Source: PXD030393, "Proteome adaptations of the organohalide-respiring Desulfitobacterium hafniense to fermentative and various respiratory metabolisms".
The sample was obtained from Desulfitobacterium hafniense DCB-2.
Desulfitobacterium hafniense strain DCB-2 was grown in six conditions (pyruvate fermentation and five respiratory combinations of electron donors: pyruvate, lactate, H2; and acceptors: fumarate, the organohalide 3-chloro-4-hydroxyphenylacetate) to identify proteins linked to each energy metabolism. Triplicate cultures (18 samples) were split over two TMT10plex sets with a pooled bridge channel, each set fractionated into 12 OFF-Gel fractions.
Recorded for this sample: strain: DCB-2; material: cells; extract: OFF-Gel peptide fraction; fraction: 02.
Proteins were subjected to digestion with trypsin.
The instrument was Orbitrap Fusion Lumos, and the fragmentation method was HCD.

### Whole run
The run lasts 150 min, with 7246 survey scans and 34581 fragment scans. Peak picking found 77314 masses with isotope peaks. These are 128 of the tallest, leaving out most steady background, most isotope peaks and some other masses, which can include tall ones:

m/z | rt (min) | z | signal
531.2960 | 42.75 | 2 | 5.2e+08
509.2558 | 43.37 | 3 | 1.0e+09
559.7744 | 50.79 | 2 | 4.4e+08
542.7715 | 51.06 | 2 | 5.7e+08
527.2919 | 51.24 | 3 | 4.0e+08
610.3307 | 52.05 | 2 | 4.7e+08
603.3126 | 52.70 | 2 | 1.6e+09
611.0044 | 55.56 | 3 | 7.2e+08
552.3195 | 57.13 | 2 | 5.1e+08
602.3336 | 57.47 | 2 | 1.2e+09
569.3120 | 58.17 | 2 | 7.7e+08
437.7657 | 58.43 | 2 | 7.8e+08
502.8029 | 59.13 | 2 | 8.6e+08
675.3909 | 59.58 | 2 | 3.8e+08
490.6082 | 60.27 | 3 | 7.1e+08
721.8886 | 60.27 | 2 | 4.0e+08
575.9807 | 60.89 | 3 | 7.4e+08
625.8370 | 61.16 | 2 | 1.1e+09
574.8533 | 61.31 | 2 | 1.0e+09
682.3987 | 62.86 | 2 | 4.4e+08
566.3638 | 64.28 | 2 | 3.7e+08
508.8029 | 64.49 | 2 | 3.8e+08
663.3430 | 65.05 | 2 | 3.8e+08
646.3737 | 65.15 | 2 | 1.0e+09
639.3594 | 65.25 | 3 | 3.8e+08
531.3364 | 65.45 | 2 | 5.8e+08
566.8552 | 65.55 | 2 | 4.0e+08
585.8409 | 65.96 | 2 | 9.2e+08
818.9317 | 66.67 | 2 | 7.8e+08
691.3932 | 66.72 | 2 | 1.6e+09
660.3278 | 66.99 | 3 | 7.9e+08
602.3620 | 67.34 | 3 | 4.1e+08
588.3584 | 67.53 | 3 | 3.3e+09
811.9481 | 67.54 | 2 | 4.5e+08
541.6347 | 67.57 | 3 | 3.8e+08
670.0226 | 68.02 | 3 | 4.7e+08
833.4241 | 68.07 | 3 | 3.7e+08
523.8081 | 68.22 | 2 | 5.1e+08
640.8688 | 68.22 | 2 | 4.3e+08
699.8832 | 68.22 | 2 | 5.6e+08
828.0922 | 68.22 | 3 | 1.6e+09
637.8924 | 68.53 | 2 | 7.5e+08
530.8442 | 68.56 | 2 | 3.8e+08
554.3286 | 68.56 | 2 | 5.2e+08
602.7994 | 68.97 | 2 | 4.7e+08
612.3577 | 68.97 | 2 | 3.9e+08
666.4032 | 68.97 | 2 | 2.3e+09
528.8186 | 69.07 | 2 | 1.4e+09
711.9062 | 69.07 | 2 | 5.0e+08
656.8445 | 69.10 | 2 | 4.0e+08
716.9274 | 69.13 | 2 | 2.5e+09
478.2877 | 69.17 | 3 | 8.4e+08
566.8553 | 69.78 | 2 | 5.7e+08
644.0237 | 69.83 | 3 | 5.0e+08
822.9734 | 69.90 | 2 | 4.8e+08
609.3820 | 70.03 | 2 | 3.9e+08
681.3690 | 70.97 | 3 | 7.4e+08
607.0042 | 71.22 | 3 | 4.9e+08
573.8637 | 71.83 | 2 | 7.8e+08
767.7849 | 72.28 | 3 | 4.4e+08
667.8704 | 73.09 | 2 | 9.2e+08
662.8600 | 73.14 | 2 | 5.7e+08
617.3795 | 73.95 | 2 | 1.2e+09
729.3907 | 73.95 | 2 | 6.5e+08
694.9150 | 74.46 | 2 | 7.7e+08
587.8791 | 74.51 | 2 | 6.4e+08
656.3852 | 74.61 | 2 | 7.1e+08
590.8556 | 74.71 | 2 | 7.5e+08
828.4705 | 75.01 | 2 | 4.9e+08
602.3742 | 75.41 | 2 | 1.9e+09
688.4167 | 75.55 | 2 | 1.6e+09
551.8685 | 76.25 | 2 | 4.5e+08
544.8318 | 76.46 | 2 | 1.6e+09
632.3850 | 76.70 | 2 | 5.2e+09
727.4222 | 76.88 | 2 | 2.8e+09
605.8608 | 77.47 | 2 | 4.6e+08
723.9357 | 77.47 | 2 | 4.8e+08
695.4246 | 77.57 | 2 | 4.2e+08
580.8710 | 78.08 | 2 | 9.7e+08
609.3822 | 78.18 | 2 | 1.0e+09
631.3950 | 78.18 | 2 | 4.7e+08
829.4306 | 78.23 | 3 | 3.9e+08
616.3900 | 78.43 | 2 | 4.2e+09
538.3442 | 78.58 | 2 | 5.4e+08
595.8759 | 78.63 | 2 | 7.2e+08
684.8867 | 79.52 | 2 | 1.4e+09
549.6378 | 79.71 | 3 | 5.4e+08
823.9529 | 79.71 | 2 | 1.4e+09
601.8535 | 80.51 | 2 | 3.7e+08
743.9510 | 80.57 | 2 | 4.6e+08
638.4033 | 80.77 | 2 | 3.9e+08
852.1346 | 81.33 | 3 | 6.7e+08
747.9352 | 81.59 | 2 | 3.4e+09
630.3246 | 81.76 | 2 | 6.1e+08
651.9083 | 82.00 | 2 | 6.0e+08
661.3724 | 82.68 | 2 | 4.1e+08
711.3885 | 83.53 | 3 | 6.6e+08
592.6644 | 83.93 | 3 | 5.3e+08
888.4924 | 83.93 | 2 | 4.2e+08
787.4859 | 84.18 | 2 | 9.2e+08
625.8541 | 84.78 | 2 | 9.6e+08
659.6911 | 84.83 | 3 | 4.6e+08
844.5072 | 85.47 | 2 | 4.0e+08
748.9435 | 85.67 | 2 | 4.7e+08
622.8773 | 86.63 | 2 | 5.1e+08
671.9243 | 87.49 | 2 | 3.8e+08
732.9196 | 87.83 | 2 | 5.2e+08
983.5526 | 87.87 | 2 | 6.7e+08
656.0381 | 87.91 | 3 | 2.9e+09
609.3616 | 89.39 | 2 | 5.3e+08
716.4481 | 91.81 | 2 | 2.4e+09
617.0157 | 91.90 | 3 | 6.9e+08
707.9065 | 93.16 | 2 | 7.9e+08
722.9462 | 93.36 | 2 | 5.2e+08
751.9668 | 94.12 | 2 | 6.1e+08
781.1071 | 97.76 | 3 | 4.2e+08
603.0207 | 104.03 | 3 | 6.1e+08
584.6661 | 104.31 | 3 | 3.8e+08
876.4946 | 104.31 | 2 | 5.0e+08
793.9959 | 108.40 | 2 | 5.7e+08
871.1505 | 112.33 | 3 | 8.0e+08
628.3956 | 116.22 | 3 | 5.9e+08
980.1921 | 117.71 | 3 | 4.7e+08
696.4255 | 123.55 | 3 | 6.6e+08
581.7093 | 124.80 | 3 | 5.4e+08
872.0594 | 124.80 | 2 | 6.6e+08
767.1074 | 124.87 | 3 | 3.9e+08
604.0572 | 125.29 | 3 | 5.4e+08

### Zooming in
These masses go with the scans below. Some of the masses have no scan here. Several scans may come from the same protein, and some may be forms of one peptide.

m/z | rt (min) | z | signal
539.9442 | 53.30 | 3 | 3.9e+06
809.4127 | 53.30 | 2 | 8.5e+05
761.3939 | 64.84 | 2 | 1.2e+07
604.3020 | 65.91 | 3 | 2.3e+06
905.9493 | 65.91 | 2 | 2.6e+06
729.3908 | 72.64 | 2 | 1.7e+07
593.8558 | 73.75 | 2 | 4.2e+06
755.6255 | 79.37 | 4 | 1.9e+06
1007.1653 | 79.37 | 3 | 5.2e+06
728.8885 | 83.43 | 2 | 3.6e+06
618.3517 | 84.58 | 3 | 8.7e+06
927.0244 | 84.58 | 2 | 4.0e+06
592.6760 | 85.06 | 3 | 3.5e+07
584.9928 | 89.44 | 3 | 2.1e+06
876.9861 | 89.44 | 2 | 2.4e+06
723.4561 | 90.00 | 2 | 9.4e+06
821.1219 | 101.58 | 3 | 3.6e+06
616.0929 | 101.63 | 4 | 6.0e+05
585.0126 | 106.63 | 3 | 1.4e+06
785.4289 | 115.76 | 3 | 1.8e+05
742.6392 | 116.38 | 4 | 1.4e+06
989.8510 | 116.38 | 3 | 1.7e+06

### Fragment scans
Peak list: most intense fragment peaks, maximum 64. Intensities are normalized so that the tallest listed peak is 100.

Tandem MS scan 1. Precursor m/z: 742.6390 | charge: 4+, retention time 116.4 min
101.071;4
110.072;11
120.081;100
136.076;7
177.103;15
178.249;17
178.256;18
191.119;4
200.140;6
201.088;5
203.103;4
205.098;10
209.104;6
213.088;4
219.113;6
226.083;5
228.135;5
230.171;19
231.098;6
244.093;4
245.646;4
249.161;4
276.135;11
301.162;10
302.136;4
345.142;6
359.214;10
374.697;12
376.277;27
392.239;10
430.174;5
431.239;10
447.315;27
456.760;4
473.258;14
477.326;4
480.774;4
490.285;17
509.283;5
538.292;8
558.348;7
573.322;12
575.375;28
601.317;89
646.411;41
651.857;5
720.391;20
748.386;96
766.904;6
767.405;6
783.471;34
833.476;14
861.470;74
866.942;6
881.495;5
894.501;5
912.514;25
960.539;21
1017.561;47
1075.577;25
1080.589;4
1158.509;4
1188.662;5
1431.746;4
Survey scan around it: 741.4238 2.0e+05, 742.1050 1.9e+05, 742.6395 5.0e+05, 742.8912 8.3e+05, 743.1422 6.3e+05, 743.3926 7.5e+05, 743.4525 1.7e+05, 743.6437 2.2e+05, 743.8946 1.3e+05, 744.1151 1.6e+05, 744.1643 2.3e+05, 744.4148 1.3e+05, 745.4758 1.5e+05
What it could be:
* (tmt)-ENQFLVGFAAETENLYEHAQAK(tmt) 0.99
Fragment ions:
101.071;4 [immonium Q]
110.072;11 [immonium H]
120.081;100 [immonium F]
136.076;7 [immonium Y]
177.103;15 [int(GF-28)]
178.249;17 [n/a]
178.256;18 [n/a]
191.119;4 [int(FA-28)]
200.140;6 [int(NL-28)]
201.088;5 [int(AE)]
203.103;4 [int(ET-28)]
205.098;10 [int(GF)]
209.104;6 [int(HA)]
213.088;4 [int(ET-18)]
219.113;6 [int(FA)]
226.083;5 [int(EN-18)]
228.135;5 [int(NL)]
230.171;19 [cleaved tag]
231.098;6 [int(ET)]
244.093;4 [int(EN)]
245.646;4 [n/a]
249.161;4 [n/a]
276.135;11 [int(QF)]
301.162;10 [n/a]
302.136;4 [int(AET)]
345.142;6 [int(TEN)]
359.214;10 [b1]
374.697;12 [n/a]
376.277;27 [y1]
392.239;10 [y5^2+]
430.174;5 [int(YEH)]
431.239;10 [n/a]
447.315;27 [y2]
456.760;4 [y6^2+]
473.258;14 [b2]
477.326;4 [n/a]
480.774;4 [n/a]
490.285;17 [n/a]
509.283;5 [n/a]
538.292;8 [y7^2+]
558.348;7 [y3-17]
573.322;12 [a3]
575.375;28 [y3]
601.317;89 [b3]
646.411;41 [y4]
651.857;5 [y9^2+]
720.391;20 [a4]
748.386;96 [b4]
766.904;6 [y11^2+]
767.405;6 [y11^2+ isotope]
783.471;34 [y5]
833.476;14 [a5]
861.470;74 [b5]
866.942;6 [y13^2+]
881.495;5 [n/a]
894.501;5 [y6-18]
912.514;25 [y6]
960.539;21 [b6]
1017.561;47 [b7]
1075.577;25 [y7]
1080.589;4 [n/a]
1158.509;4 [n/a]
1188.662;5 [y8]
1431.746;4 [y10]

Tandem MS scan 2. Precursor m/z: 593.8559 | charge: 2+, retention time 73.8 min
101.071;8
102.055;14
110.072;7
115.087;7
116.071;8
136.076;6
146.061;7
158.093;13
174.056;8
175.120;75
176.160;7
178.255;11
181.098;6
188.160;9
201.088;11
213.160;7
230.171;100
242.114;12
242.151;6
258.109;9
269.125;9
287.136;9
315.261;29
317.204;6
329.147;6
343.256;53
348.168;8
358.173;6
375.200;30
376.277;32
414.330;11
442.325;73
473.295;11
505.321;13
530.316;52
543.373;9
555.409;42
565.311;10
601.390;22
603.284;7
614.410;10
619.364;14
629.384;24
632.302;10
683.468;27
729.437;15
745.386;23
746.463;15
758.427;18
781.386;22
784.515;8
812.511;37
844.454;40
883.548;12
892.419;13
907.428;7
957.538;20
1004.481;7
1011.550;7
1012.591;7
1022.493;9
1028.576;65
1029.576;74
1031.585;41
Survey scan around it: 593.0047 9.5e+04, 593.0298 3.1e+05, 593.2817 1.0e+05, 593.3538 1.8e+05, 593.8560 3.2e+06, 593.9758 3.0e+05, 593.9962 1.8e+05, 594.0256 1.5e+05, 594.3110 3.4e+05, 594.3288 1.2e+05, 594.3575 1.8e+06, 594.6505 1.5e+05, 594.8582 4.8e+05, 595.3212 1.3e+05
What it could be:
* (tmt)-LVQEIAER 0.90
Fragment ions:
101.071;8 [immonium Q]
102.055;14 [immonium E]
110.072;7 [n/a]
115.087;7 [n/a]
116.071;8 [n/a]
136.076;6 [n/a]
146.061;7 [n/a]
158.093;13 [y1-17]
174.056;8 [n/a]
175.120;75 [y1]
176.160;7 [n/a]
178.255;11 [n/a]
181.098;6 [n/a]
188.160;9 [n/a]
201.088;11 [n/a]
213.160;7 [n/a]
230.171;100 [cleaved tag]
242.114;12 [n/a]
242.151;6 [n/a]
258.109;9 [n/a]
269.125;9 [n/a]
287.136;9 [y2-17]
315.261;29 [a1]
317.204;6 [n/a]
329.147;6 [n/a]
343.256;53 [b1]
348.168;8 [n/a]
358.173;6 [y3-17]
375.200;30 [y3]
376.277;32 [n/a]
414.330;11 [a2]
442.325;73 [b2]
473.295;11 [n/a]
505.321;13 [n/a]
530.316;52 [n/a]
543.373;9 [n/a]
555.409;42 [n/a]
565.311;10 [n/a]
601.390;22 [n/a]
603.284;7 [n/a]
614.410;10 [n/a]
619.364;14 [n/a]
629.384;24 [n/a]
632.302;10 [n/a]
683.468;27 [n/a]
729.437;15 [n/a]
745.386;23 [y6]
746.463;15 [n/a]
758.427;18 [n/a]
781.386;22 [n/a]
784.515;8 [a5]
812.511;37 [b5]
844.454;40 [y7]
883.548;12 [b6]
892.419;13 [n/a]
907.428;7 [n/a]
957.538;20 [n/a]
1004.481;7 [n/a]
1011.550;7 [n/a]
1012.591;7 [b7]
1022.493;9 [n/a]
1028.576;65 [n/a]
1029.576;74 [n/a]
1031.585;41 [n/a]

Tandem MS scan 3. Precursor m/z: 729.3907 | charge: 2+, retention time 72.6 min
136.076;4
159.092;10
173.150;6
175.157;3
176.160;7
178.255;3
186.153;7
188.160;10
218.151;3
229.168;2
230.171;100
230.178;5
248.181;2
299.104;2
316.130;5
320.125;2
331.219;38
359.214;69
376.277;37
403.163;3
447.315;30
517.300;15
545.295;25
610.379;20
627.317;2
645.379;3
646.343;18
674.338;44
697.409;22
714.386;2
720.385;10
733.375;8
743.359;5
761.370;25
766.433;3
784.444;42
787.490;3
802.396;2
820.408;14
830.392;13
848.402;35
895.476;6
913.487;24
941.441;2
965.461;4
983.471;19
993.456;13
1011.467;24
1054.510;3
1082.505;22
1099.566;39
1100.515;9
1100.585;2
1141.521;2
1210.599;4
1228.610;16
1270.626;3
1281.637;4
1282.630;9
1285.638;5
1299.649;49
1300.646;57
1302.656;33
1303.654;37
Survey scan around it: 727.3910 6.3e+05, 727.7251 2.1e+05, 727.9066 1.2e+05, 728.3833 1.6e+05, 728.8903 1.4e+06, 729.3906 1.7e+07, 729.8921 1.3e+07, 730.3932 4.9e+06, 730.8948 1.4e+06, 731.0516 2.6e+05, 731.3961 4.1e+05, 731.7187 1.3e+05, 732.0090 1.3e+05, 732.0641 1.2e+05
What it could be:
* (tmt)-EWESSYAK(tmt) 0.99
Fragment ions:
136.076;4 [immonium Y]
159.092;10 [immonium W]
173.150;6 [n/a]
175.157;3 [n/a]
176.160;7 [n/a]
178.255;3 [n/a]
186.153;7 [n/a]
188.160;10 [n/a]
218.151;3 [n/a]
229.168;2 [n/a]
230.171;100 [cleaved tag]
230.178;5 [n/a]
248.181;2 [n/a]
299.104;2 [n/a]
316.130;5 [int(WE)]
320.125;2 [n/a]
331.219;38 [a1]
359.214;69 [b1]
376.277;37 [y1]
403.163;3 [int(WES)]
447.315;30 [y2]
517.300;15 [a2]
545.295;25 [b2]
610.379;20 [y3]
627.317;2 [n/a]
645.379;3 [n/a]
646.343;18 [a3]
674.338;44 [b3]
697.409;22 [y4]
714.386;2 [n/a]
720.385;10 [parent-18^2+]
733.375;8 [a4]
743.359;5 [b4-18]
761.370;25 [b4]
766.433;3 [y5-18]
784.444;42 [y5]
787.490;3 [n/a]
802.396;2 [n/a]
820.408;14 [a5]
830.392;13 [b5-18]
848.402;35 [b5]
895.476;6 [y6-18]
913.487;24 [y6]
941.441;2 [n/a]
965.461;4 [n/a]
983.471;19 [a6]
993.456;13 [b6-18]
1011.467;24 [b6]
1054.510;3 [a7]
1082.505;22 [b7]
1099.566;39 [y7]
1100.515;9 [n/a]
1100.585;2 [n/a]
1141.521;2 [n/a]
1210.599;4 [n/a]
1228.610;16 [n/a]
1270.626;3 [n/a]
1281.637;4 [n/a]
1282.630;9 [n/a]
1285.638;5 [n/a]
1299.649;49 [n/a]
1300.646;57 [n/a]
1302.656;33 [n/a]
1303.654;37 [n/a]

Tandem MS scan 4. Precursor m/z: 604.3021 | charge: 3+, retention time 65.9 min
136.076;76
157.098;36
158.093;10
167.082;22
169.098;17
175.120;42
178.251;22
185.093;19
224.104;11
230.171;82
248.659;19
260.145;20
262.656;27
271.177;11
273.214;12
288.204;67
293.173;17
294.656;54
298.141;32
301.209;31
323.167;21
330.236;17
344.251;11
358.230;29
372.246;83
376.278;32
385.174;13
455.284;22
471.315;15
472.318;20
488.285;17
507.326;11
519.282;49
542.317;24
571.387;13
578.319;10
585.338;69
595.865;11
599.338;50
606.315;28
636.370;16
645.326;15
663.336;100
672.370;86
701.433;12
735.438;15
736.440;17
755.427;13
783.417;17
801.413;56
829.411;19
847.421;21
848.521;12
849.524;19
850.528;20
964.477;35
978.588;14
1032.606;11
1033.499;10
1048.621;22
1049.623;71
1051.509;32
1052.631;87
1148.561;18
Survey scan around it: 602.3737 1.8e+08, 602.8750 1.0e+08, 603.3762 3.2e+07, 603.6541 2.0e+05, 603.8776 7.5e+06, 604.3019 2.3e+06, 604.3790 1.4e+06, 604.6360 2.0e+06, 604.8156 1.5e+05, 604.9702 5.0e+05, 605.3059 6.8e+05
What it could be:
* (tmt)-AAM(ox)SGPSYESPAEIR 0.99
Fragment ions:
136.076;76 [immonium Y]
157.098;36 [int(PS-28)]
158.093;10 [y1-17]
167.082;22 [int(PS-18)]
169.098;17 [int(PA)]
175.120;42 [y1]
178.251;22 [n/a]
185.093;19 [int(PS)]
224.104;11 [n/a]
230.171;82 [cleaved tag]
248.659;19 [n/a]
260.145;20 [n/a]
262.656;27 [n/a]
271.177;11 [y2-17]
273.214;12 [a1]
288.204;67 [y2]
293.173;17 [y5^2+]
294.656;54 [n/a]
298.141;32 [int(PAE)]
301.209;31 [b1]
323.167;21 [n/a]
330.236;17 [n/a]
344.251;11 [a2]
358.230;29 [n/a]
372.246;83 [b2]
376.278;32 [n/a]
385.174;13 [int(ESPA)]
455.284;22 [b3-64]
471.315;15 [n/a]
472.318;20 [n/a]
488.285;17 [y4]
507.326;11 [n/a]
519.282;49 [b3]
542.317;24 [b4-64]
571.387;13 [n/a]
578.319;10 [a4]
585.338;69 [y5]
595.865;11 [n/a]
599.338;50 [b5-64]
606.315;28 [b4]
636.370;16 [n/a]
645.326;15 [b5-18]
663.336;100 [b5]
672.370;86 [y6]
701.433;12 [n/a]
735.438;15 [n/a]
736.440;17 [n/a]
755.427;13 [n/a]
783.417;17 [n/a]
801.413;56 [y7]
829.411;19 [b7-18]
847.421;21 [b7]
848.521;12 [n/a]
849.524;19 [n/a]
850.528;20 [n/a]
964.477;35 [y8]
978.588;14 [n/a]
1032.606;11 [n/a]
1033.499;10 [y9-18]
1048.621;22 [n/a]
1049.623;71 [n/a]
1051.509;32 [y9]
1052.631;87 [n/a]
1148.561;18 [y10]

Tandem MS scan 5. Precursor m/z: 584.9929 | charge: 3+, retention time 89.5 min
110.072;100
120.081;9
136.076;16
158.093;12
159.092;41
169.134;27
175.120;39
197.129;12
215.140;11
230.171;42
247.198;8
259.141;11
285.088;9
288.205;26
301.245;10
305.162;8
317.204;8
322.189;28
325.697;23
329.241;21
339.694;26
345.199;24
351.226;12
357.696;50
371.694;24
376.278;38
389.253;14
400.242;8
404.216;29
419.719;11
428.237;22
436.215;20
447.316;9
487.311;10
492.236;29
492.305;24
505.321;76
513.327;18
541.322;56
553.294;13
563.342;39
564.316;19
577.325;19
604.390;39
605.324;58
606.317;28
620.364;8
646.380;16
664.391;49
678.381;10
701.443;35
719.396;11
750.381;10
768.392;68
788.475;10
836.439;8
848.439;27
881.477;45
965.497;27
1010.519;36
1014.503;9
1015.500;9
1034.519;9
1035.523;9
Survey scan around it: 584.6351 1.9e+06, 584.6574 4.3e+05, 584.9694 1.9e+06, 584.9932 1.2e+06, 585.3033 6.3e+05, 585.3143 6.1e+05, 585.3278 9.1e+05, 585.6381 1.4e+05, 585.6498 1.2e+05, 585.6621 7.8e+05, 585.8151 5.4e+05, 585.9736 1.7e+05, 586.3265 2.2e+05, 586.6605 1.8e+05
What it could be:
* (tmt)-VYATWDSPVEK(tmt) 0.99
Fragment ions:
110.072;100 [n/a]
120.081;9 [n/a]
136.076;16 [immonium Y]
158.093;12 [n/a]
159.092;41 [immonium W]
169.134;27 [n/a]
175.120;39 [n/a]
197.129;12 [n/a]
215.140;11 [n/a]
230.171;42 [cleaved tag]
247.198;8 [n/a]
259.141;11 [n/a]
285.088;9 [n/a]
288.205;26 [n/a]
301.245;10 [a1]
305.162;8 [n/a]
317.204;8 [n/a]
322.189;28 [n/a]
325.697;23 [n/a]
329.241;21 [b1]
339.694;26 [n/a]
345.199;24 [n/a]
351.226;12 [y4^2+]
357.696;50 [n/a]
371.694;24 [n/a]
376.278;38 [y1]
389.253;14 [n/a]
400.242;8 [n/a]
404.216;29 [n/a]
419.719;11 [n/a]
428.237;22 [n/a]
436.215;20 [n/a]
447.316;9 [n/a]
487.311;10 [y2-18]
492.236;29 [n/a]
492.305;24 [b2]
505.321;76 [y2]
513.327;18 [n/a]
541.322;56 [n/a]
553.294;13 [n/a]
563.342;39 [b3]
564.316;19 [n/a]
577.325;19 [n/a]
604.390;39 [y3]
605.324;58 [n/a]
606.317;28 [n/a]
620.364;8 [n/a]
646.380;16 [b4-18]
664.391;49 [b4]
678.381;10 [n/a]
701.443;35 [y4]
719.396;11 [n/a]
750.381;10 [n/a]
768.392;68 [n/a]
788.475;10 [y5]
836.439;8 [n/a]
848.439;27 [n/a]
881.477;45 [n/a]
965.497;27 [b6]
1010.519;36 [n/a]
1014.503;9 [n/a]
1015.500;9 [n/a]
1034.519;9 [b7-18]
1035.523;9 [b7-18 isotope]
Further peaks fit a co-eluting peptide: (tmt)-DM(ox)LHEIYSELTR [z=3] - 175.120 y1; 389.253 y3; 492.236 b2; 605.324 b3; 768.392 y6; 881.477 y7; 1010.519 y8

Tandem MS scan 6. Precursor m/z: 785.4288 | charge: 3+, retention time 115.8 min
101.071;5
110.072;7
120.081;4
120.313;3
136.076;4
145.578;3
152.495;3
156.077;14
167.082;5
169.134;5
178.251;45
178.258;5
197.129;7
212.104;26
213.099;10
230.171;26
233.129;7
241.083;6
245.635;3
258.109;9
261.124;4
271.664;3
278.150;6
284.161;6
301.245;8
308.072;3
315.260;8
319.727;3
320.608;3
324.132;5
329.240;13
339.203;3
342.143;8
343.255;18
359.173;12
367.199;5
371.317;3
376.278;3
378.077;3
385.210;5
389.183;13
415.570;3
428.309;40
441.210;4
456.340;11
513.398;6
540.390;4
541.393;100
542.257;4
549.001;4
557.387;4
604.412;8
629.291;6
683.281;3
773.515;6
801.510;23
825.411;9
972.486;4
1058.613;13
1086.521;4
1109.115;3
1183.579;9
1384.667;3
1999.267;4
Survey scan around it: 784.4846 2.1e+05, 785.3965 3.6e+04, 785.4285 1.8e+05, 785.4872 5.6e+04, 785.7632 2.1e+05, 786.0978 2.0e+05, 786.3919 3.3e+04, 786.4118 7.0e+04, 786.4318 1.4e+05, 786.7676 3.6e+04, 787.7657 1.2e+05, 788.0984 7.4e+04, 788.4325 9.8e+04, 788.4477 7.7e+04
What it could be:
* (tmt)-VVIPYQEIPNFPVSTVEGH 0.99
Fragment ions:
101.071;5 [immonium Q]
110.072;7 [immonium H]
120.081;4 [immonium F]
120.313;3 [n/a]
136.076;4 [immonium Y]
145.578;3 [n/a]
152.495;3 [n/a]
156.077;14 [y1]
167.082;5 [n/a]
169.134;5 [int(PV-28)]
178.251;45 [n/a]
178.258;5 [n/a]
197.129;7 [int(PV)]
212.104;26 [y4-18^2+]
213.099;10 [y2]
230.171;26 [cleaved tag]
233.129;7 [int(PY-28)]
241.083;6 [n/a]
245.635;3 [n/a]
258.109;9 [int(QE)]
261.124;4 [int(PY)]
271.664;3 [n/a]
278.150;6 [n/a]
284.161;6 [int(PVS)]
301.245;8 [a1]
308.072;3 [n/a]
315.260;8 [n/a]
319.727;3 [n/a]
320.608;3 [n/a]
324.132;5 [y3-18]
329.240;13 [b1]
339.203;3 [n/a]
342.143;8 [y3]
343.255;18 [n/a]
359.173;12 [int(PNF)]
367.199;5 [n/a]
371.317;3 [n/a]
376.278;3 [n/a]
378.077;3 [n/a]
385.210;5 [int(PVST)]
389.183;13 [int(PYQ)]
415.570;3 [n/a]
428.309;40 [b2]
441.210;4 [y4]
456.340;11 [n/a]
513.398;6 [a3]
540.390;4 [n/a]
541.393;100 [b3]
542.257;4 [y5]
549.001;4 [n/a]
557.387;4 [n/a]
604.412;8 [n/a]
629.291;6 [y6]
683.281;3 [n/a]
773.515;6 [a5]
801.510;23 [b5]
825.411;9 [y8]
972.486;4 [y9]
1058.613;13 [b7]
1086.521;4 [y10]
1109.115;3 [n/a]
1183.579;9 [y11]
1384.667;3 [n/a]
1999.267;4 [n/a]

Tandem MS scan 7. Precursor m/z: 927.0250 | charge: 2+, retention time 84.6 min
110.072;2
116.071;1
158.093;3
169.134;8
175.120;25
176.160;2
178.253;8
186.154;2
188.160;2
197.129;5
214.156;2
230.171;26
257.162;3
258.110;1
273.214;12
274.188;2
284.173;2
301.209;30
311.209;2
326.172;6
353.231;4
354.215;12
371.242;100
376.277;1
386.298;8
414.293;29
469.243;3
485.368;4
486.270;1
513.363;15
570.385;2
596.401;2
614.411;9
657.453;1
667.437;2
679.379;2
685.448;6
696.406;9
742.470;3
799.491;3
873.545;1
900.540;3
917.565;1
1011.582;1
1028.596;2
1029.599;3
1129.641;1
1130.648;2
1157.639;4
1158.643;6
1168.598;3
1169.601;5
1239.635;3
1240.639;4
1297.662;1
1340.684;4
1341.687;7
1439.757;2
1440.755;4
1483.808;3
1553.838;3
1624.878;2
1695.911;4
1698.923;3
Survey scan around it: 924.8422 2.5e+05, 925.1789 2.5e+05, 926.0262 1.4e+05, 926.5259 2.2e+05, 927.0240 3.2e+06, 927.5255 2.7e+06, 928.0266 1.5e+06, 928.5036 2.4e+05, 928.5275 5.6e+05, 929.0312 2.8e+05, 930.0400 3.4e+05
What it could be:
* (tmt)-ALVTAGGTQEPLDPVR 0.99
Fragment ions:
110.072;2 [n/a]
116.071;1 [n/a]
158.093;3 [y1-17]
169.134;8 [int(PV-28)]
175.120;25 [y1]
176.160;2 [n/a]
178.253;8 [n/a]
186.154;2 [n/a]
188.160;2 [n/a]
197.129;5 [int(PV)]
214.156;2 [n/a]
230.171;26 [cleaved tag]
257.162;3 [y2-17]
258.110;1 [int(QE)]
273.214;12 [a1]
274.188;2 [y2]
284.173;2 [n/a]
301.209;30 [b1]
311.209;2 [n/a]
326.172;6 [int(PLD)]
353.231;4 [y3-18]
354.215;12 [y3-17]
371.242;100 [y3]
376.277;1 [n/a]
386.298;8 [a2]
414.293;29 [b2]
469.243;3 [y4-17]
485.368;4 [a3]
486.270;1 [y4]
513.363;15 [b3]
570.385;2 [n/a]
596.401;2 [b4-18]
614.411;9 [b4]
657.453;1 [a5]
667.437;2 [b5-18]
679.379;2 [y6-17]
685.448;6 [b5]
696.406;9 [y6]
742.470;3 [b6]
799.491;3 [b7]
873.545;1 [n/a]
900.540;3 [b8]
917.565;1 [n/a]
1011.582;1 [n/a]
1028.596;2 [b9]
1029.599;3 [b9 isotope]
1129.641;1 [a10]
1130.648;2 [a10 isotope]
1157.639;4 [b10]
1158.643;6 [n/a]
1168.598;3 [y11]
1169.601;5 [n/a]
1239.635;3 [y12]
1240.639;4 [n/a]
1297.662;1 [n/a]
1340.684;4 [y13]
1341.687;7 [n/a]
1439.757;2 [y14]
1440.755;4 [n/a]
1483.808;3 [n/a]
1553.838;3 [n/a]
1624.878;2 [n/a]
1695.911;4 [n/a]
1698.923;3 [n/a]

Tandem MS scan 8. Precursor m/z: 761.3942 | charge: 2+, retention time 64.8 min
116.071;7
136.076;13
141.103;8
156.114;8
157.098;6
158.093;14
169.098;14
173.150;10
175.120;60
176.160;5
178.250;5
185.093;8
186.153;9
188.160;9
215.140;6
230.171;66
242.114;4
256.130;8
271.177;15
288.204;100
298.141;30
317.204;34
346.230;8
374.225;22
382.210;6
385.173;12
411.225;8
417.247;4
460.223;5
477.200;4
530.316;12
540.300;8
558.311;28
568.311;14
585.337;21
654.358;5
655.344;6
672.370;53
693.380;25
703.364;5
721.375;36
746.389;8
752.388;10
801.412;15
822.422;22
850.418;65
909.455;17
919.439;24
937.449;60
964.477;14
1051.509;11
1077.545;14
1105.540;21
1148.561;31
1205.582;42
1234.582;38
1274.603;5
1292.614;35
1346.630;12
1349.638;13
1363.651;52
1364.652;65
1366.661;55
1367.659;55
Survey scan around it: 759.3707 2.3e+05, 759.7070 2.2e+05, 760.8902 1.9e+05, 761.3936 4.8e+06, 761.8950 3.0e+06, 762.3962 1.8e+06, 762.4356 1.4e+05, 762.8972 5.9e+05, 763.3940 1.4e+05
Compared with scan 4, this peptide measures about 289.11 Da lighter. The peaks in common include scan 4's y1, y2, y5, y6, y7, y8, y9 and y10. Moved by the same mass: that scan's b4 to 317.204 (b1 here), b5 to 374.225 (b2 here), b7 to 558.311 (b4 here).
What it could be:
* (tmt)-SGPSYESPAEIR 0.99
Fragment ions:
116.071;7 [n/a]
136.076;13 [immonium Y]
141.103;8 [int(PA-28)]
156.114;8 [n/a]
157.098;6 [int(PS-28)]
158.093;14 [y1-17]
169.098;14 [int(PA)]
173.150;10 [n/a]
175.120;60 [y1]
176.160;5 [n/a]
178.250;5 [n/a]
185.093;8 [int(PS)]
186.153;9 [n/a]
188.160;9 [n/a]
215.140;6 [n/a]
230.171;66 [cleaved tag]
242.114;4 [int(GPS)]
256.130;8 [int(SPA)]
271.177;15 [y2-17]
288.204;100 [y2]
298.141;30 [int(PAE)]
317.204;34 [b1]
346.230;8 [a2]
374.225;22 [b2]
382.210;6 [n/a]
385.173;12 [int(ESPA)]
411.225;8 [int(PAEI)]
417.247;4 [y3]
460.223;5 [n/a]
477.200;4 [int(PSYE)]
530.316;12 [a4]
540.300;8 [b4-18]
558.311;28 [b4]
568.311;14 [y5-17]
585.337;21 [y5]
654.358;5 [y6-18]
655.344;6 [y6-17]
672.370;53 [y6]
693.380;25 [a5]
703.364;5 [b5-18]
721.375;36 [b5]
746.389;8 [n/a]
752.388;10 [parent-18^2+]
801.412;15 [y7]
822.422;22 [a6]
850.418;65 [b6]
909.455;17 [a7]
919.439;24 [b7-18]
937.449;60 [b7]
964.477;14 [y8]
1051.509;11 [y9]
1077.545;14 [a9]
1105.540;21 [b9]
1148.561;31 [y10]
1205.582;42 [y11]
1234.582;38 [b10]
1274.603;5 [n/a]
1292.614;35 [n/a]
1346.630;12 [n/a]
1349.638;13 [n/a]
1363.651;52 [n/a]
1364.652;65 [n/a]
1366.661;55 [n/a]
1367.659;55 [n/a]

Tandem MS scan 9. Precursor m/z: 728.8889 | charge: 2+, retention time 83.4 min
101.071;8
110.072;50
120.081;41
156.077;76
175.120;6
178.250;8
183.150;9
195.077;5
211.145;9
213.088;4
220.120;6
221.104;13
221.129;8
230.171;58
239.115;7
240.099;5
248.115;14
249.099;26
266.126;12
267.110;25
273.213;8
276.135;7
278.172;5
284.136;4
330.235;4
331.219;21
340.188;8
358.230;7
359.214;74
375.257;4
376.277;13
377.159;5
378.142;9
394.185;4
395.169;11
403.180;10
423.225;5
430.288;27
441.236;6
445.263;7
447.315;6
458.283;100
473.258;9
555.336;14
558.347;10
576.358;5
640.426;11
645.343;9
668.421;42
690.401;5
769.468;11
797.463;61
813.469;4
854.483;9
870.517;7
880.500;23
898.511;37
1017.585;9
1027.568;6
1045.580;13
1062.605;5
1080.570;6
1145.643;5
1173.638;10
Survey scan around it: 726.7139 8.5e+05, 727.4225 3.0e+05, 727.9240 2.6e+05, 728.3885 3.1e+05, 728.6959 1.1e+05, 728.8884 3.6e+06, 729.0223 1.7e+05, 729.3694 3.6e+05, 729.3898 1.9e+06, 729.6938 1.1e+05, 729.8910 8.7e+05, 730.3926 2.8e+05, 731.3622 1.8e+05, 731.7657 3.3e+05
What it could be:
* (tmt)-EVPLETFQQH 0.99
Fragment ions:
101.071;8 [immonium Q]
110.072;50 [immonium H]
120.081;41 [immonium F]
156.077;76 [y1]
175.120;6 [n/a]
178.250;8 [n/a]
183.150;9 [int(PL-28)]
195.077;5 [n/a]
211.145;9 [int(PL)]
213.088;4 [n/a]
220.120;6 [n/a]
221.104;13 [n/a]
221.129;8 [n/a]
230.171;58 [cleaved tag]
239.115;7 [n/a]
240.099;5 [n/a]
248.115;14 [n/a]
249.099;26 [n/a]
266.126;12 [y2-18]
267.110;25 [y2-17]
273.213;8 [n/a]
276.135;7 [int(FQ)]
278.172;5 [n/a]
284.136;4 [y2]
330.235;4 [n/a]
331.219;21 [a1]
340.188;8 [int(PLE)]
358.230;7 [n/a]
359.214;74 [b1]
375.257;4 [n/a]
376.277;13 [n/a]
377.159;5 [n/a]
378.142;9 [n/a]
394.185;4 [y3-18]
395.169;11 [y3-17]
403.180;10 [n/a]
423.225;5 [n/a]
430.288;27 [a2]
441.236;6 [int(PLET)]
445.263;7 [n/a]
447.315;6 [n/a]
458.283;100 [b2]
473.258;9 [n/a]
555.336;14 [b3]
558.347;10 [n/a]
576.358;5 [n/a]
640.426;11 [a4]
645.343;9 [n/a]
668.421;42 [b4]
690.401;5 [n/a]
769.468;11 [a5]
797.463;61 [b5]
813.469;4 [n/a]
854.483;9 [n/a]
870.517;7 [a6]
880.500;23 [b6-18]
898.511;37 [b6]
1017.585;9 [a7]
1027.568;6 [b7-18]
1045.580;13 [b7]
1062.605;5 [n/a]
1080.570;6 [n/a]
1145.643;5 [a8]
1173.638;10 [b8]

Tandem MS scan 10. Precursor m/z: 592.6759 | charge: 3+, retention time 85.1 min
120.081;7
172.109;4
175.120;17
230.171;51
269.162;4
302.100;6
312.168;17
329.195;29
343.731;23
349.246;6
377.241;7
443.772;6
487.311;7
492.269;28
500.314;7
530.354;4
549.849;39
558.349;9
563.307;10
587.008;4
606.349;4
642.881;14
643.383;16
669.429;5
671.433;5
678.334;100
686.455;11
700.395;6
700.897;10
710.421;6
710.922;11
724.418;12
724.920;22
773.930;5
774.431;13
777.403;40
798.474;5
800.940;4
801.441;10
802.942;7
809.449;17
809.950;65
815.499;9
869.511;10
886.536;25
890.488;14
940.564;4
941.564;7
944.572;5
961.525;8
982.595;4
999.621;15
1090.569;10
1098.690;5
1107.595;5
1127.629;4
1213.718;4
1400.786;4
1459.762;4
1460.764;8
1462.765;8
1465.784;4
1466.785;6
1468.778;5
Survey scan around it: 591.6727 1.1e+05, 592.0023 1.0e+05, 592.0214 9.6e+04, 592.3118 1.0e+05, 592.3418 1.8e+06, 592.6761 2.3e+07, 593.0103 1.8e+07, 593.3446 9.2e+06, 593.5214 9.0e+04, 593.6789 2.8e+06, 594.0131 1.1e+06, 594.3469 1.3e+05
What it could be:
* (tmt)-FDADVLAEK(tmt)PGR 0.99
Fragment ions:
120.081;7 [immonium F]
172.109;4 [n/a]
175.120;17 [y1]
230.171;51 [cleaved tag]
269.162;4 [n/a]
302.100;6 [int(DAD)]
312.168;17 [y3-17]
329.195;29 [y3]
343.731;23 [y4^2+]
349.246;6 [a1]
377.241;7 [b1]
443.772;6 [y6^2+]
487.311;7 [int(EK(tmt))]
492.269;28 [b2]
500.314;7 [y7^2+]
530.354;4 [n/a]
549.849;39 [y8^2+]
558.349;9 [int(AEK(tmt))]
563.307;10 [b3]
587.008;4 [n/a]
606.349;4 [n/a]
642.881;14 [y10^2+]
643.383;16 [y10^2+ isotope]
669.429;5 [y4-17]
671.433;5 [int(LAEK(tmt))]
678.334;100 [b4]
686.455;11 [y4]
700.395;6 [y11^2+]
700.897;10 [n/a]
710.421;6 [n/a]
710.922;11 [n/a]
724.418;12 [b9^2+]
724.920;22 [n/a]
773.930;5 [n/a]
774.431;13 [n/a]
777.403;40 [b5]
798.474;5 [y5-17]
800.940;4 [n/a]
801.441;10 [n/a]
802.942;7 [n/a]
809.449;17 [n/a]
809.950;65 [n/a]
815.499;9 [y5]
869.511;10 [y6-17]
886.536;25 [y6]
890.488;14 [b6]
940.564;4 [n/a]
941.564;7 [n/a]
944.572;5 [n/a]
961.525;8 [b7]
982.595;4 [y7-17]
999.621;15 [y7]
1090.569;10 [b8]
1098.690;5 [y8]
1107.595;5 [n/a]
1127.629;4 [n/a]
1213.718;4 [y9]
1400.786;4 [n/a]
1459.762;4 [n/a]
1460.764;8 [n/a]
1462.765;8 [n/a]
1465.784;4 [n/a]
1466.785;6 [n/a]
1468.778;5 [n/a]

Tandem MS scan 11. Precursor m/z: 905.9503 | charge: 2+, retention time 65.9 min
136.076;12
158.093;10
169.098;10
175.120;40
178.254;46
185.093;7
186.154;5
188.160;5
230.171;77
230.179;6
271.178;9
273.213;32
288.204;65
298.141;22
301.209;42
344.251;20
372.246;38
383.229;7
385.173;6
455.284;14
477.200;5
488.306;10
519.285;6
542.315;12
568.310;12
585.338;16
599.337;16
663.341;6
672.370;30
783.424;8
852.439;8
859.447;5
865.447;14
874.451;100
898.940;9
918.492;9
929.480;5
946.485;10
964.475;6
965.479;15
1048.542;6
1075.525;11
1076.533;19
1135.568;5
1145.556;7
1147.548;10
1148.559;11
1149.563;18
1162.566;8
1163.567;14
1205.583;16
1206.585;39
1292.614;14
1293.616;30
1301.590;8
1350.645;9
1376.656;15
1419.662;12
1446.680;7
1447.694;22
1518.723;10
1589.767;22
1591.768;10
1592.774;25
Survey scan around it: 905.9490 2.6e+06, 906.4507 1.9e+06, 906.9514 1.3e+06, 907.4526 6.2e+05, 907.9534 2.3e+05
Same neutral mass as scan 4, in a different charge state and at about the same time. Shared peaks include scan 4's b3, b5, y1, y2, y5, y6, y8 and y10.
What it could be:
* (tmt)-AAM(ox)SGPSYESPAEIR 0.99
Fragment ions:
136.076;12 [immonium Y]
158.093;10 [y1-17]
169.098;10 [n/a]
175.120;40 [y1]
178.254;46 [n/a]
185.093;7 [n/a]
186.154;5 [n/a]
188.160;5 [n/a]
230.171;77 [cleaved tag]
230.179;6 [n/a]
271.178;9 [y2-17]
273.213;32 [a1]
288.204;65 [y2]
298.141;22 [int(PAE)]
301.209;42 [b1]
344.251;20 [a2]
372.246;38 [b2]
383.229;7 [n/a]
385.173;6 [int(ESPA)]
455.284;14 [b3-64]
477.200;5 [int(PSYE)]
488.306;10 [n/a]
519.285;6 [b3]
542.315;12 [b4-64]
568.310;12 [y5-17]
585.338;16 [y5]
599.337;16 [b5-64]
663.341;6 [b5]
672.370;30 [y6]
783.424;8 [b7-64]
852.439;8 [n/a]
859.447;5 [n/a]
865.447;14 [n/a]
874.451;100 [n/a]
898.940;9 [n/a]
918.492;9 [n/a]
929.480;5 [n/a]
946.485;10 [b8-64]
964.475;6 [y8]
965.479;15 [n/a]
1048.542;6 [n/a]
1075.525;11 [b9-64]
1076.533;19 [n/a]
1135.568;5 [n/a]
1145.556;7 [n/a]
1147.548;10 [n/a]
1148.559;11 [y10]
1149.563;18 [n/a]
1162.566;8 [b10-64]
1163.567;14 [n/a]
1205.583;16 [y11]
1206.585;39 [n/a]
1292.614;14 [y12]
1293.616;30 [n/a]
1301.590;8 [n/a]
1350.645;9 [n/a]
1376.656;15 [n/a]
1419.662;12 [n/a]
1446.680;7 [n/a]
1447.694;22 [n/a]
1518.723;10 [n/a]
1589.767;22 [n/a]
1591.768;10 [n/a]
1592.774;25 [n/a]

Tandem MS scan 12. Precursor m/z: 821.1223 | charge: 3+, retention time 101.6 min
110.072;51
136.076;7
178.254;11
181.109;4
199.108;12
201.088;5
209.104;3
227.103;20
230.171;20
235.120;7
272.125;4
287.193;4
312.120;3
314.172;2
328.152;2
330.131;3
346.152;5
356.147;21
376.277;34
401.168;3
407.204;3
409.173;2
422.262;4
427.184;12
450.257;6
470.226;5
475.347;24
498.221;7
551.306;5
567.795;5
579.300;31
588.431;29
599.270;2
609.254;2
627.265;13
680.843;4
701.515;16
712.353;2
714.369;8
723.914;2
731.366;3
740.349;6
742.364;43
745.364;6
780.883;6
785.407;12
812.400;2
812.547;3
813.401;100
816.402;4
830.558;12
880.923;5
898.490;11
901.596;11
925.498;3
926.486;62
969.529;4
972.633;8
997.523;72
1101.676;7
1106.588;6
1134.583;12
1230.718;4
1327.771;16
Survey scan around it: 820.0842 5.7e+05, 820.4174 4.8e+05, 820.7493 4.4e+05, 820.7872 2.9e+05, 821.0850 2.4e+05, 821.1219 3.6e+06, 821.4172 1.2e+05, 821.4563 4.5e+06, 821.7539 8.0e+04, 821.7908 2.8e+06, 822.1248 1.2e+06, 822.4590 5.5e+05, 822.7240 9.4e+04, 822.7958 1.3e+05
What it could be:
* (tmt)-GYEYAIAHPEEAAEILVK(tmt) 0.99
Fragment ions:
110.072;51 [immonium H]
136.076;7 [immonium Y]
178.254;11 [n/a]
181.109;4 [int(AH-28)]
199.108;12 [int(PE-28)]
201.088;5 [int(EA)]
209.104;3 [int(AH)]
227.103;20 [int(PE)]
230.171;20 [cleaved tag]
235.120;7 [int(HP)]
272.125;4 [int(EAA)]
287.193;4 [b1]
312.120;3 [int(EEA-18)]
314.172;2 [int(AEI)]
328.152;2 [n/a]
330.131;3 [int(EEA)]
346.152;5 [n/a]
356.147;21 [int(PEE)]
376.277;34 [y1]
401.168;3 [int(EEAA)]
407.204;3 [n/a]
409.173;2 [n/a]
422.262;4 [a2]
427.184;12 [int(PEEA)]
450.257;6 [b2]
470.226;5 [n/a]
475.347;24 [y2]
498.221;7 [int(PEEAA)]
551.306;5 [a3]
567.795;5 [b8^2+]
579.300;31 [b3]
588.431;29 [y3]
599.270;2 [n/a]
609.254;2 [n/a]
627.265;13 [int(PEEAAE)]
680.843;4 [b10^2+]
701.515;16 [y4]
712.353;2 [n/a]
714.369;8 [a4]
723.914;2 [y11-18^2+]
731.366;3 [n/a]
740.349;6 [n/a]
742.364;43 [b4]
745.364;6 [b11^2+]
780.883;6 [b12^2+]
785.407;12 [a5]
812.400;2 [n/a]
812.547;3 [y5-18]
813.401;100 [b5]
816.402;4 [b13^2+]
830.558;12 [y5]
880.923;5 [b14^2+]
898.490;11 [a6]
901.596;11 [y6]
925.498;3 [n/a]
926.486;62 [b6]
969.529;4 [a7]
972.633;8 [y7]
997.523;72 [b7]
1101.676;7 [y8]
1106.588;6 [a8]
1134.583;12 [b8]
1230.718;4 [y9]
1327.771;16 [y10]

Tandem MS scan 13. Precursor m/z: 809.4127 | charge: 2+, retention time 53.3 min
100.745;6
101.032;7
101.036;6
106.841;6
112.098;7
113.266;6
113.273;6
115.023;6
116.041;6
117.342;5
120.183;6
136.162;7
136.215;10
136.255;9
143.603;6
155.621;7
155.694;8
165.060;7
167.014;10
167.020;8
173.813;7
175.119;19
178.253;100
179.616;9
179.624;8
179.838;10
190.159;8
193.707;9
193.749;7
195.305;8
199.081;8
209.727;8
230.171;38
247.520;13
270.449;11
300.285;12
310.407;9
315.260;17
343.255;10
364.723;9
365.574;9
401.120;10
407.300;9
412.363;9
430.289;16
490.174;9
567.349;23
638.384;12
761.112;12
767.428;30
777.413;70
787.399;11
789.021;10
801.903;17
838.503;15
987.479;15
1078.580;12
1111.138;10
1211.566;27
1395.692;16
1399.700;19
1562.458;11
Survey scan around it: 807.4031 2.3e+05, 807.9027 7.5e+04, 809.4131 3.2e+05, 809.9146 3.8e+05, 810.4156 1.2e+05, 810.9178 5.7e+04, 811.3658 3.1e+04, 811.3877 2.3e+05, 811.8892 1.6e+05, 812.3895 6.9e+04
What it could be:
* (tmt)-LSHAEVM(ox)ETAER 0.99
Fragment ions:
100.745;6 [n/a]
101.032;7 [n/a]
101.036;6 [n/a]
106.841;6 [n/a]
112.098;7 [n/a]
113.266;6 [n/a]
113.273;6 [n/a]
115.023;6 [n/a]
116.041;6 [n/a]
117.342;5 [n/a]
120.183;6 [n/a]
136.162;7 [n/a]
136.215;10 [n/a]
136.255;9 [n/a]
143.603;6 [n/a]
155.621;7 [n/a]
155.694;8 [n/a]
165.060;7 [n/a]
167.014;10 [n/a]
167.020;8 [n/a]
173.813;7 [n/a]
175.119;19 [y1]
178.253;100 [n/a]
179.616;9 [n/a]
179.624;8 [n/a]
179.838;10 [n/a]
190.159;8 [n/a]
193.707;9 [n/a]
193.749;7 [n/a]
195.305;8 [n/a]
199.081;8 [n/a]
209.727;8 [n/a]
230.171;38 [cleaved tag]
247.520;13 [n/a]
270.449;11 [n/a]
300.285;12 [n/a]
310.407;9 [n/a]
315.260;17 [a1]
343.255;10 [b1]
364.723;9 [n/a]
365.574;9 [n/a]
401.120;10 [n/a]
407.300;9 [n/a]
412.363;9 [n/a]
430.289;16 [b2]
490.174;9 [n/a]
567.349;23 [b3]
638.384;12 [b4]
761.112;12 [n/a]
767.428;30 [b5]
777.413;70 [parent-64^2+]
787.399;11 [y7-64]
789.021;10 [n/a]
801.903;17 [n/a]
838.503;15 [n/a]
987.479;15 [y9-64]
1078.580;12 [b8-64]
1111.138;10 [n/a]
1211.566;27 [y11-64]
1395.692;16 [n/a]
1399.700;19 [n/a]
1562.458;11 [n/a]

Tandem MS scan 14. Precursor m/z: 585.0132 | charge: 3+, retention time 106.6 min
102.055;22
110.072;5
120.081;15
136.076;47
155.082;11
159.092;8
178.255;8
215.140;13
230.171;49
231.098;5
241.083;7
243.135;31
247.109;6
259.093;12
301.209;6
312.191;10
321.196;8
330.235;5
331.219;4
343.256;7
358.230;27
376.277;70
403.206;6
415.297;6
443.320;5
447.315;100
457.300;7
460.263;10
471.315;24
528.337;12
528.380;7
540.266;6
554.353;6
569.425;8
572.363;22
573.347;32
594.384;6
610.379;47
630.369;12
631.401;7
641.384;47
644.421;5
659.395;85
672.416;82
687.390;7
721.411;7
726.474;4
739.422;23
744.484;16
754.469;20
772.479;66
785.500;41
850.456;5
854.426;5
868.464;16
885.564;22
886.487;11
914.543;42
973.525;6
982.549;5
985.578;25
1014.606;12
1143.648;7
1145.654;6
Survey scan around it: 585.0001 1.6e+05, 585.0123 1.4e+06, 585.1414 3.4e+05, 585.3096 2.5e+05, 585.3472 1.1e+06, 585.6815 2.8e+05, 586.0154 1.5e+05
What it could be:
* (tmt)-QITSILEEYAK(tmt) 0.99
Fragment ions:
102.055;22 [immonium E]
110.072;5 [n/a]
120.081;15 [n/a]
136.076;47 [immonium Y]
155.082;11 [n/a]
159.092;8 [n/a]
178.255;8 [n/a]
215.140;13 [int(IT)]
230.171;49 [cleaved tag]
231.098;5 [int(EE-28)]
241.083;7 [int(EE-18)]
243.135;31 [int(LE)]
247.109;6 [n/a]
259.093;12 [int(EE)]
301.209;6 [n/a]
312.191;10 [n/a]
321.196;8 [n/a]
330.235;5 [a1]
331.219;4 [n/a]
343.256;7 [n/a]
358.230;27 [b1]
376.277;70 [y1]
403.206;6 [n/a]
415.297;6 [n/a]
443.320;5 [a2]
447.315;100 [y2]
457.300;7 [n/a]
460.263;10 [n/a]
471.315;24 [b2]
528.337;12 [n/a]
528.380;7 [n/a]
540.266;6 [n/a]
554.353;6 [b3-18]
569.425;8 [n/a]
572.363;22 [b3]
573.347;32 [n/a]
594.384;6 [n/a]
610.379;47 [y3]
630.369;12 [n/a]
631.401;7 [a4]
641.384;47 [b4-18]
644.421;5 [n/a]
659.395;85 [b4]
672.416;82 [n/a]
687.390;7 [n/a]
721.411;7 [y4-18]
726.474;4 [n/a]
739.422;23 [y4]
744.484;16 [a5]
754.469;20 [b5-18]
772.479;66 [b5]
785.500;41 [n/a]
850.456;5 [y5-18]
854.426;5 [n/a]
868.464;16 [y5]
885.564;22 [b6]
886.487;11 [n/a]
914.543;42 [n/a]
973.525;6 [n/a]
982.549;5 [n/a]
985.578;25 [n/a]
1014.606;12 [b7]
1143.648;7 [b8]
1145.654;6 [n/a]

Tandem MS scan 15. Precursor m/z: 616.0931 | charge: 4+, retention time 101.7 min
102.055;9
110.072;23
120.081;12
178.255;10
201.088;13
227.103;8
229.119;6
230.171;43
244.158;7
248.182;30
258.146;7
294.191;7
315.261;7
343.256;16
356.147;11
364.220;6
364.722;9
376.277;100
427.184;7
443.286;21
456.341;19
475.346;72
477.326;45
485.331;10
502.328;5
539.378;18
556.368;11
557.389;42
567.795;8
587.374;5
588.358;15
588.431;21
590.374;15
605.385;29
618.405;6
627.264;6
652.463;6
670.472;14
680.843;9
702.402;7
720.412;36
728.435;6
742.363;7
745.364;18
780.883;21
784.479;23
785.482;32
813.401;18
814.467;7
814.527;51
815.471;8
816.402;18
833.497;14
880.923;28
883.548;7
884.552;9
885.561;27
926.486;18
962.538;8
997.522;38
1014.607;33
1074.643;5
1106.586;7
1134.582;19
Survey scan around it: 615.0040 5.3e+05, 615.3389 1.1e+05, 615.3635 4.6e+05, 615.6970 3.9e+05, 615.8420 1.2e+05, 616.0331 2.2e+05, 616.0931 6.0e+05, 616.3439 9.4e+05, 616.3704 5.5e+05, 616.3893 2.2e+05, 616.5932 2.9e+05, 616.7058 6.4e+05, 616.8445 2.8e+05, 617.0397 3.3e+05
Same neutral mass as scan 12, in a different charge state and at about the same time. The peaks in common include scan 12's b10^2+, b11^2+, b12^2+, b13^2+, b14^2+, y1, y2 and y3.
What it could be:
* (tmt)-GYEYAIAHPEEAAEILVK(tmt) 0.99
Fragment ions:
102.055;9 [immonium E]
110.072;23 [immonium H]
120.081;12 [n/a]
178.255;10 [n/a]
201.088;13 [n/a]
227.103;8 [n/a]
229.119;6 [n/a]
230.171;43 [cleaved tag]
244.158;7 [n/a]
248.182;30 [n/a]
258.146;7 [n/a]
294.191;7 [n/a]
315.261;7 [n/a]
343.256;16 [n/a]
356.147;11 [int(PEE)]
364.220;6 [n/a]
364.722;9 [n/a]
376.277;100 [y1]
427.184;7 [int(PEEA)]
443.286;21 [n/a]
456.341;19 [n/a]
475.346;72 [y2]
477.326;45 [n/a]
485.331;10 [n/a]
502.328;5 [n/a]
539.378;18 [n/a]
556.368;11 [n/a]
557.389;42 [n/a]
567.795;8 [b8^2+]
587.374;5 [n/a]
588.358;15 [n/a]
588.431;21 [y3]
590.374;15 [n/a]
605.385;29 [n/a]
618.405;6 [n/a]
627.264;6 [int(PEEAAE)]
652.463;6 [n/a]
670.472;14 [n/a]
680.843;9 [b10^2+]
702.402;7 [n/a]
720.412;36 [n/a]
728.435;6 [n/a]
742.363;7 [b4]
745.364;18 [b11^2+]
780.883;21 [b12^2+]
784.479;23 [n/a]
785.482;32 [n/a]
813.401;18 [b5]
814.467;7 [n/a]
814.527;51 [n/a]
815.471;8 [n/a]
816.402;18 [b13^2+]
833.497;14 [n/a]
880.923;28 [b14^2+]
883.548;7 [n/a]
884.552;9 [n/a]
885.561;27 [n/a]
926.486;18 [b6]
962.538;8 [n/a]
997.522;38 [b7]
1014.607;33 [n/a]
1074.643;5 [n/a]
1106.586;7 [a8]
1134.582;19 [b8]
Further peaks fit a co-eluting peptide: (tmt)-AALALDVFSHDVK(tmt) [z=3] - 485.331 b3; 556.368 b4; 590.374 y3; 784.479 b6; 814.467 y5; 883.548 b7

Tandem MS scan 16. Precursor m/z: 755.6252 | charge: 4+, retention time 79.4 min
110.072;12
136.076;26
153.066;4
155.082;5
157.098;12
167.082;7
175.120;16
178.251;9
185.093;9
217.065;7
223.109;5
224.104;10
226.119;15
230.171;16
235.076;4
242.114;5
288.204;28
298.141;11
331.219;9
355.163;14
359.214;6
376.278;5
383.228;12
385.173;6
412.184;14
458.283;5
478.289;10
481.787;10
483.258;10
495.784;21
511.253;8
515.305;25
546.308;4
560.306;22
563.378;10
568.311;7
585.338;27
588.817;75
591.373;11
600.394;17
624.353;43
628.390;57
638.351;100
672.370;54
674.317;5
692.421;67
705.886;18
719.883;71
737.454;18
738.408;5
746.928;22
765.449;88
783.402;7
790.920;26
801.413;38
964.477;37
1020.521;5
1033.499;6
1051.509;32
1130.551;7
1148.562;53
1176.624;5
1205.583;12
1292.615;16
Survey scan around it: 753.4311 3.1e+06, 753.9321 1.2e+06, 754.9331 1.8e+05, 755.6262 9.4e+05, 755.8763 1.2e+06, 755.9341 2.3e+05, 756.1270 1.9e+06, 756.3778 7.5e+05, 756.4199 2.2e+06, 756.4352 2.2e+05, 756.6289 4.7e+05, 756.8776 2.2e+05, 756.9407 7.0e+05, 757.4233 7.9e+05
Compared with scan 11, the neutral mass is about 1208.59 Da heavier. Recurring here: that scan's y1, y2, y5, y6, y8, y10, y11 and y12.
What it could be:
* (tmt)-EVGIHPQEGVYAAM(ox)SGPSYESPAEIR 0.99
Fragment ions:
110.072;12 [immonium H]
136.076;26 [immonium Y]
153.066;4 [n/a]
155.082;5 [int(GP)]
157.098;12 [int(VG)]
167.082;7 [int(PS-18)]
175.120;16 [y1]
178.251;9 [n/a]
185.093;9 [int(PS)]
217.065;7 [int(M(ox)S-18)]
223.109;5 [n/a]
224.104;10 [int(SGP-18)]
226.119;15 [int(PQ)]
230.171;16 [cleaved tag]
235.076;4 [int(M(ox)S)]
242.114;5 [int(SGP)]
288.204;28 [y2]
298.141;11 [int(PAE)]
331.219;9 [a1]
355.163;14 [int(PQE)]
359.214;6 [b1]
376.278;5 [n/a]
383.228;12 [b5^2+]
385.173;6 [int(ESPA)]
412.184;14 [int(PQEG)]
458.283;5 [b2]
478.289;10 [n/a]
481.787;10 [n/a]
483.258;10 [n/a]
495.784;21 [b7^2+]
511.253;8 [int(PQEGV)]
515.305;25 [b3]
546.308;4 [n/a]
560.306;22 [b8^2+]
563.378;10 [n/a]
568.311;7 [y5-17]
585.338;27 [y5]
588.817;75 [b9^2+]
591.373;11 [n/a]
600.394;17 [a4]
624.353;43 [n/a]
628.390;57 [b4]
638.351;100 [b10^2+]
672.370;54 [y6]
674.317;5 [int(PQEGVY)]
692.421;67 [n/a]
705.886;18 [n/a]
719.883;71 [b11^2+]
737.454;18 [a5]
738.408;5 [n/a]
746.928;22 [n/a]
765.449;88 [b5]
783.402;7 [y7-18]
790.920;26 [b13^2+]
801.413;38 [y7]
964.477;37 [y8]
1020.521;5 [n/a]
1033.499;6 [y9-18]
1051.509;32 [y9]
1130.551;7 [y10-18]
1148.562;53 [y10]
1176.624;5 [b9]
1205.583;12 [y11]
1292.615;16 [y12]

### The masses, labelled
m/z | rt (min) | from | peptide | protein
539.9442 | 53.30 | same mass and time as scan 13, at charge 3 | (tmt)-LSHAEVM(ox)ETAER | Purine nucleoside phosphorylase (B8FPN4)
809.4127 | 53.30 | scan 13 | (tmt)-LSHAEVM(ox)ETAER | Purine nucleoside phosphorylase (B8FPN4)
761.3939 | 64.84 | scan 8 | (tmt)-SGPSYESPAEIR | Purine nucleoside phosphorylase (B8FPN4)
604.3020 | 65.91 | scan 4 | (tmt)-AAM(ox)SGPSYESPAEIR | Purine nucleoside phosphorylase (B8FPN4)
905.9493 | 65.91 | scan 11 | (tmt)-AAM(ox)SGPSYESPAEIR | Purine nucleoside phosphorylase (B8FPN4)
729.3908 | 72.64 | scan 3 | (tmt)-EWESSYAK(tmt) | Lipolytic protein G-D-S-L family (B8FVL4)
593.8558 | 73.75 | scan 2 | (tmt)-LVQEIAER | coaBC
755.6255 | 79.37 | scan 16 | (tmt)-EVGIHPQEGVYAAM(ox)SGPSYESPAEIR | Purine nucleoside phosphorylase (B8FPN4)
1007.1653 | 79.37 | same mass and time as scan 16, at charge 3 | (tmt)-EVGIHPQEGVYAAM(ox)SGPSYESPAEIR | Purine nucleoside phosphorylase (B8FPN4)
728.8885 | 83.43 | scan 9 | (tmt)-EVPLETFQQH | Lipolytic protein G-D-S-L family (B8FVL4)
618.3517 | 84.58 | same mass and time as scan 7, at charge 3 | (tmt)-ALVTAGGTQEPLDPVR | coaBC
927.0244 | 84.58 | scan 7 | (tmt)-ALVTAGGTQEPLDPVR | coaBC
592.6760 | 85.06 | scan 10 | (tmt)-FDADVLAEK(tmt)PGR | Lipolytic protein G-D-S-L family (B8FVL4)
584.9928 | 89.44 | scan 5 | (tmt)-VYATWDSPVEK(tmt) | NMT1/THI5 like domain protein (B8FX55)
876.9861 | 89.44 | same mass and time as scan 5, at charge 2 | (tmt)-VYATWDSPVEK(tmt) | NMT1/THI5 like domain protein (B8FX55)
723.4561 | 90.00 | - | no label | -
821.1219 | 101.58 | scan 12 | (tmt)-GYEYAIAHPEEAAEILVK(tmt) | NMT1/THI5 like domain protein (B8FX55)
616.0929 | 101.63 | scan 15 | (tmt)-GYEYAIAHPEEAAEILVK(tmt) | NMT1/THI5 like domain protein (B8FX55)
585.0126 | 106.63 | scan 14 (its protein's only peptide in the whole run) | (tmt)-QITSILEEYAK(tmt) | Stage 0 sporulation protein A homolog (B8FSV6) (rests on one peptide)
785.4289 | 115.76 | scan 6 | (tmt)-VVIPYQEIPNFPVSTVEGH | Purine nucleoside phosphorylase (B8FPN4)
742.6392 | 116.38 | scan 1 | (tmt)-ENQFLVGFAAETENLYEHAQAK(tmt) | coaBC
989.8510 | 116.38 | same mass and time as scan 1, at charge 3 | (tmt)-ENQFLVGFAAETENLYEHAQAK(tmt) | coaBC

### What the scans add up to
- Scans 1, 2 and 7: 3 peptides of Coenzyme A biosynthesis bifunctional protein CoaBC (coaBC, B8FSC0). These scans cover residues 190-205, 315-336 and 388-395 of its 400 residues.
- Scans 3, 9 and 10: 3 peptides of Lipolytic protein G-D-S-L family (Dhaf_4411, B8FVL4). These scans cover residues 104-115, 128-137 and 172-179 of its 228 residues.
- Scans 4, 6, 8, 11, 13 and 16: 5 peptides of Purine nucleoside phosphorylase (Dhaf_3448, B8FPN4). These scans cover residues 47-65, 178-203 and 249-260 of its 277 residues.
- Scans 5, 12 and 15: 2 peptides of NMT1/THI5 like domain protein (Dhaf_0878, B8FX55). These scans cover residues 147-157 and 256-273 of its 339 residues.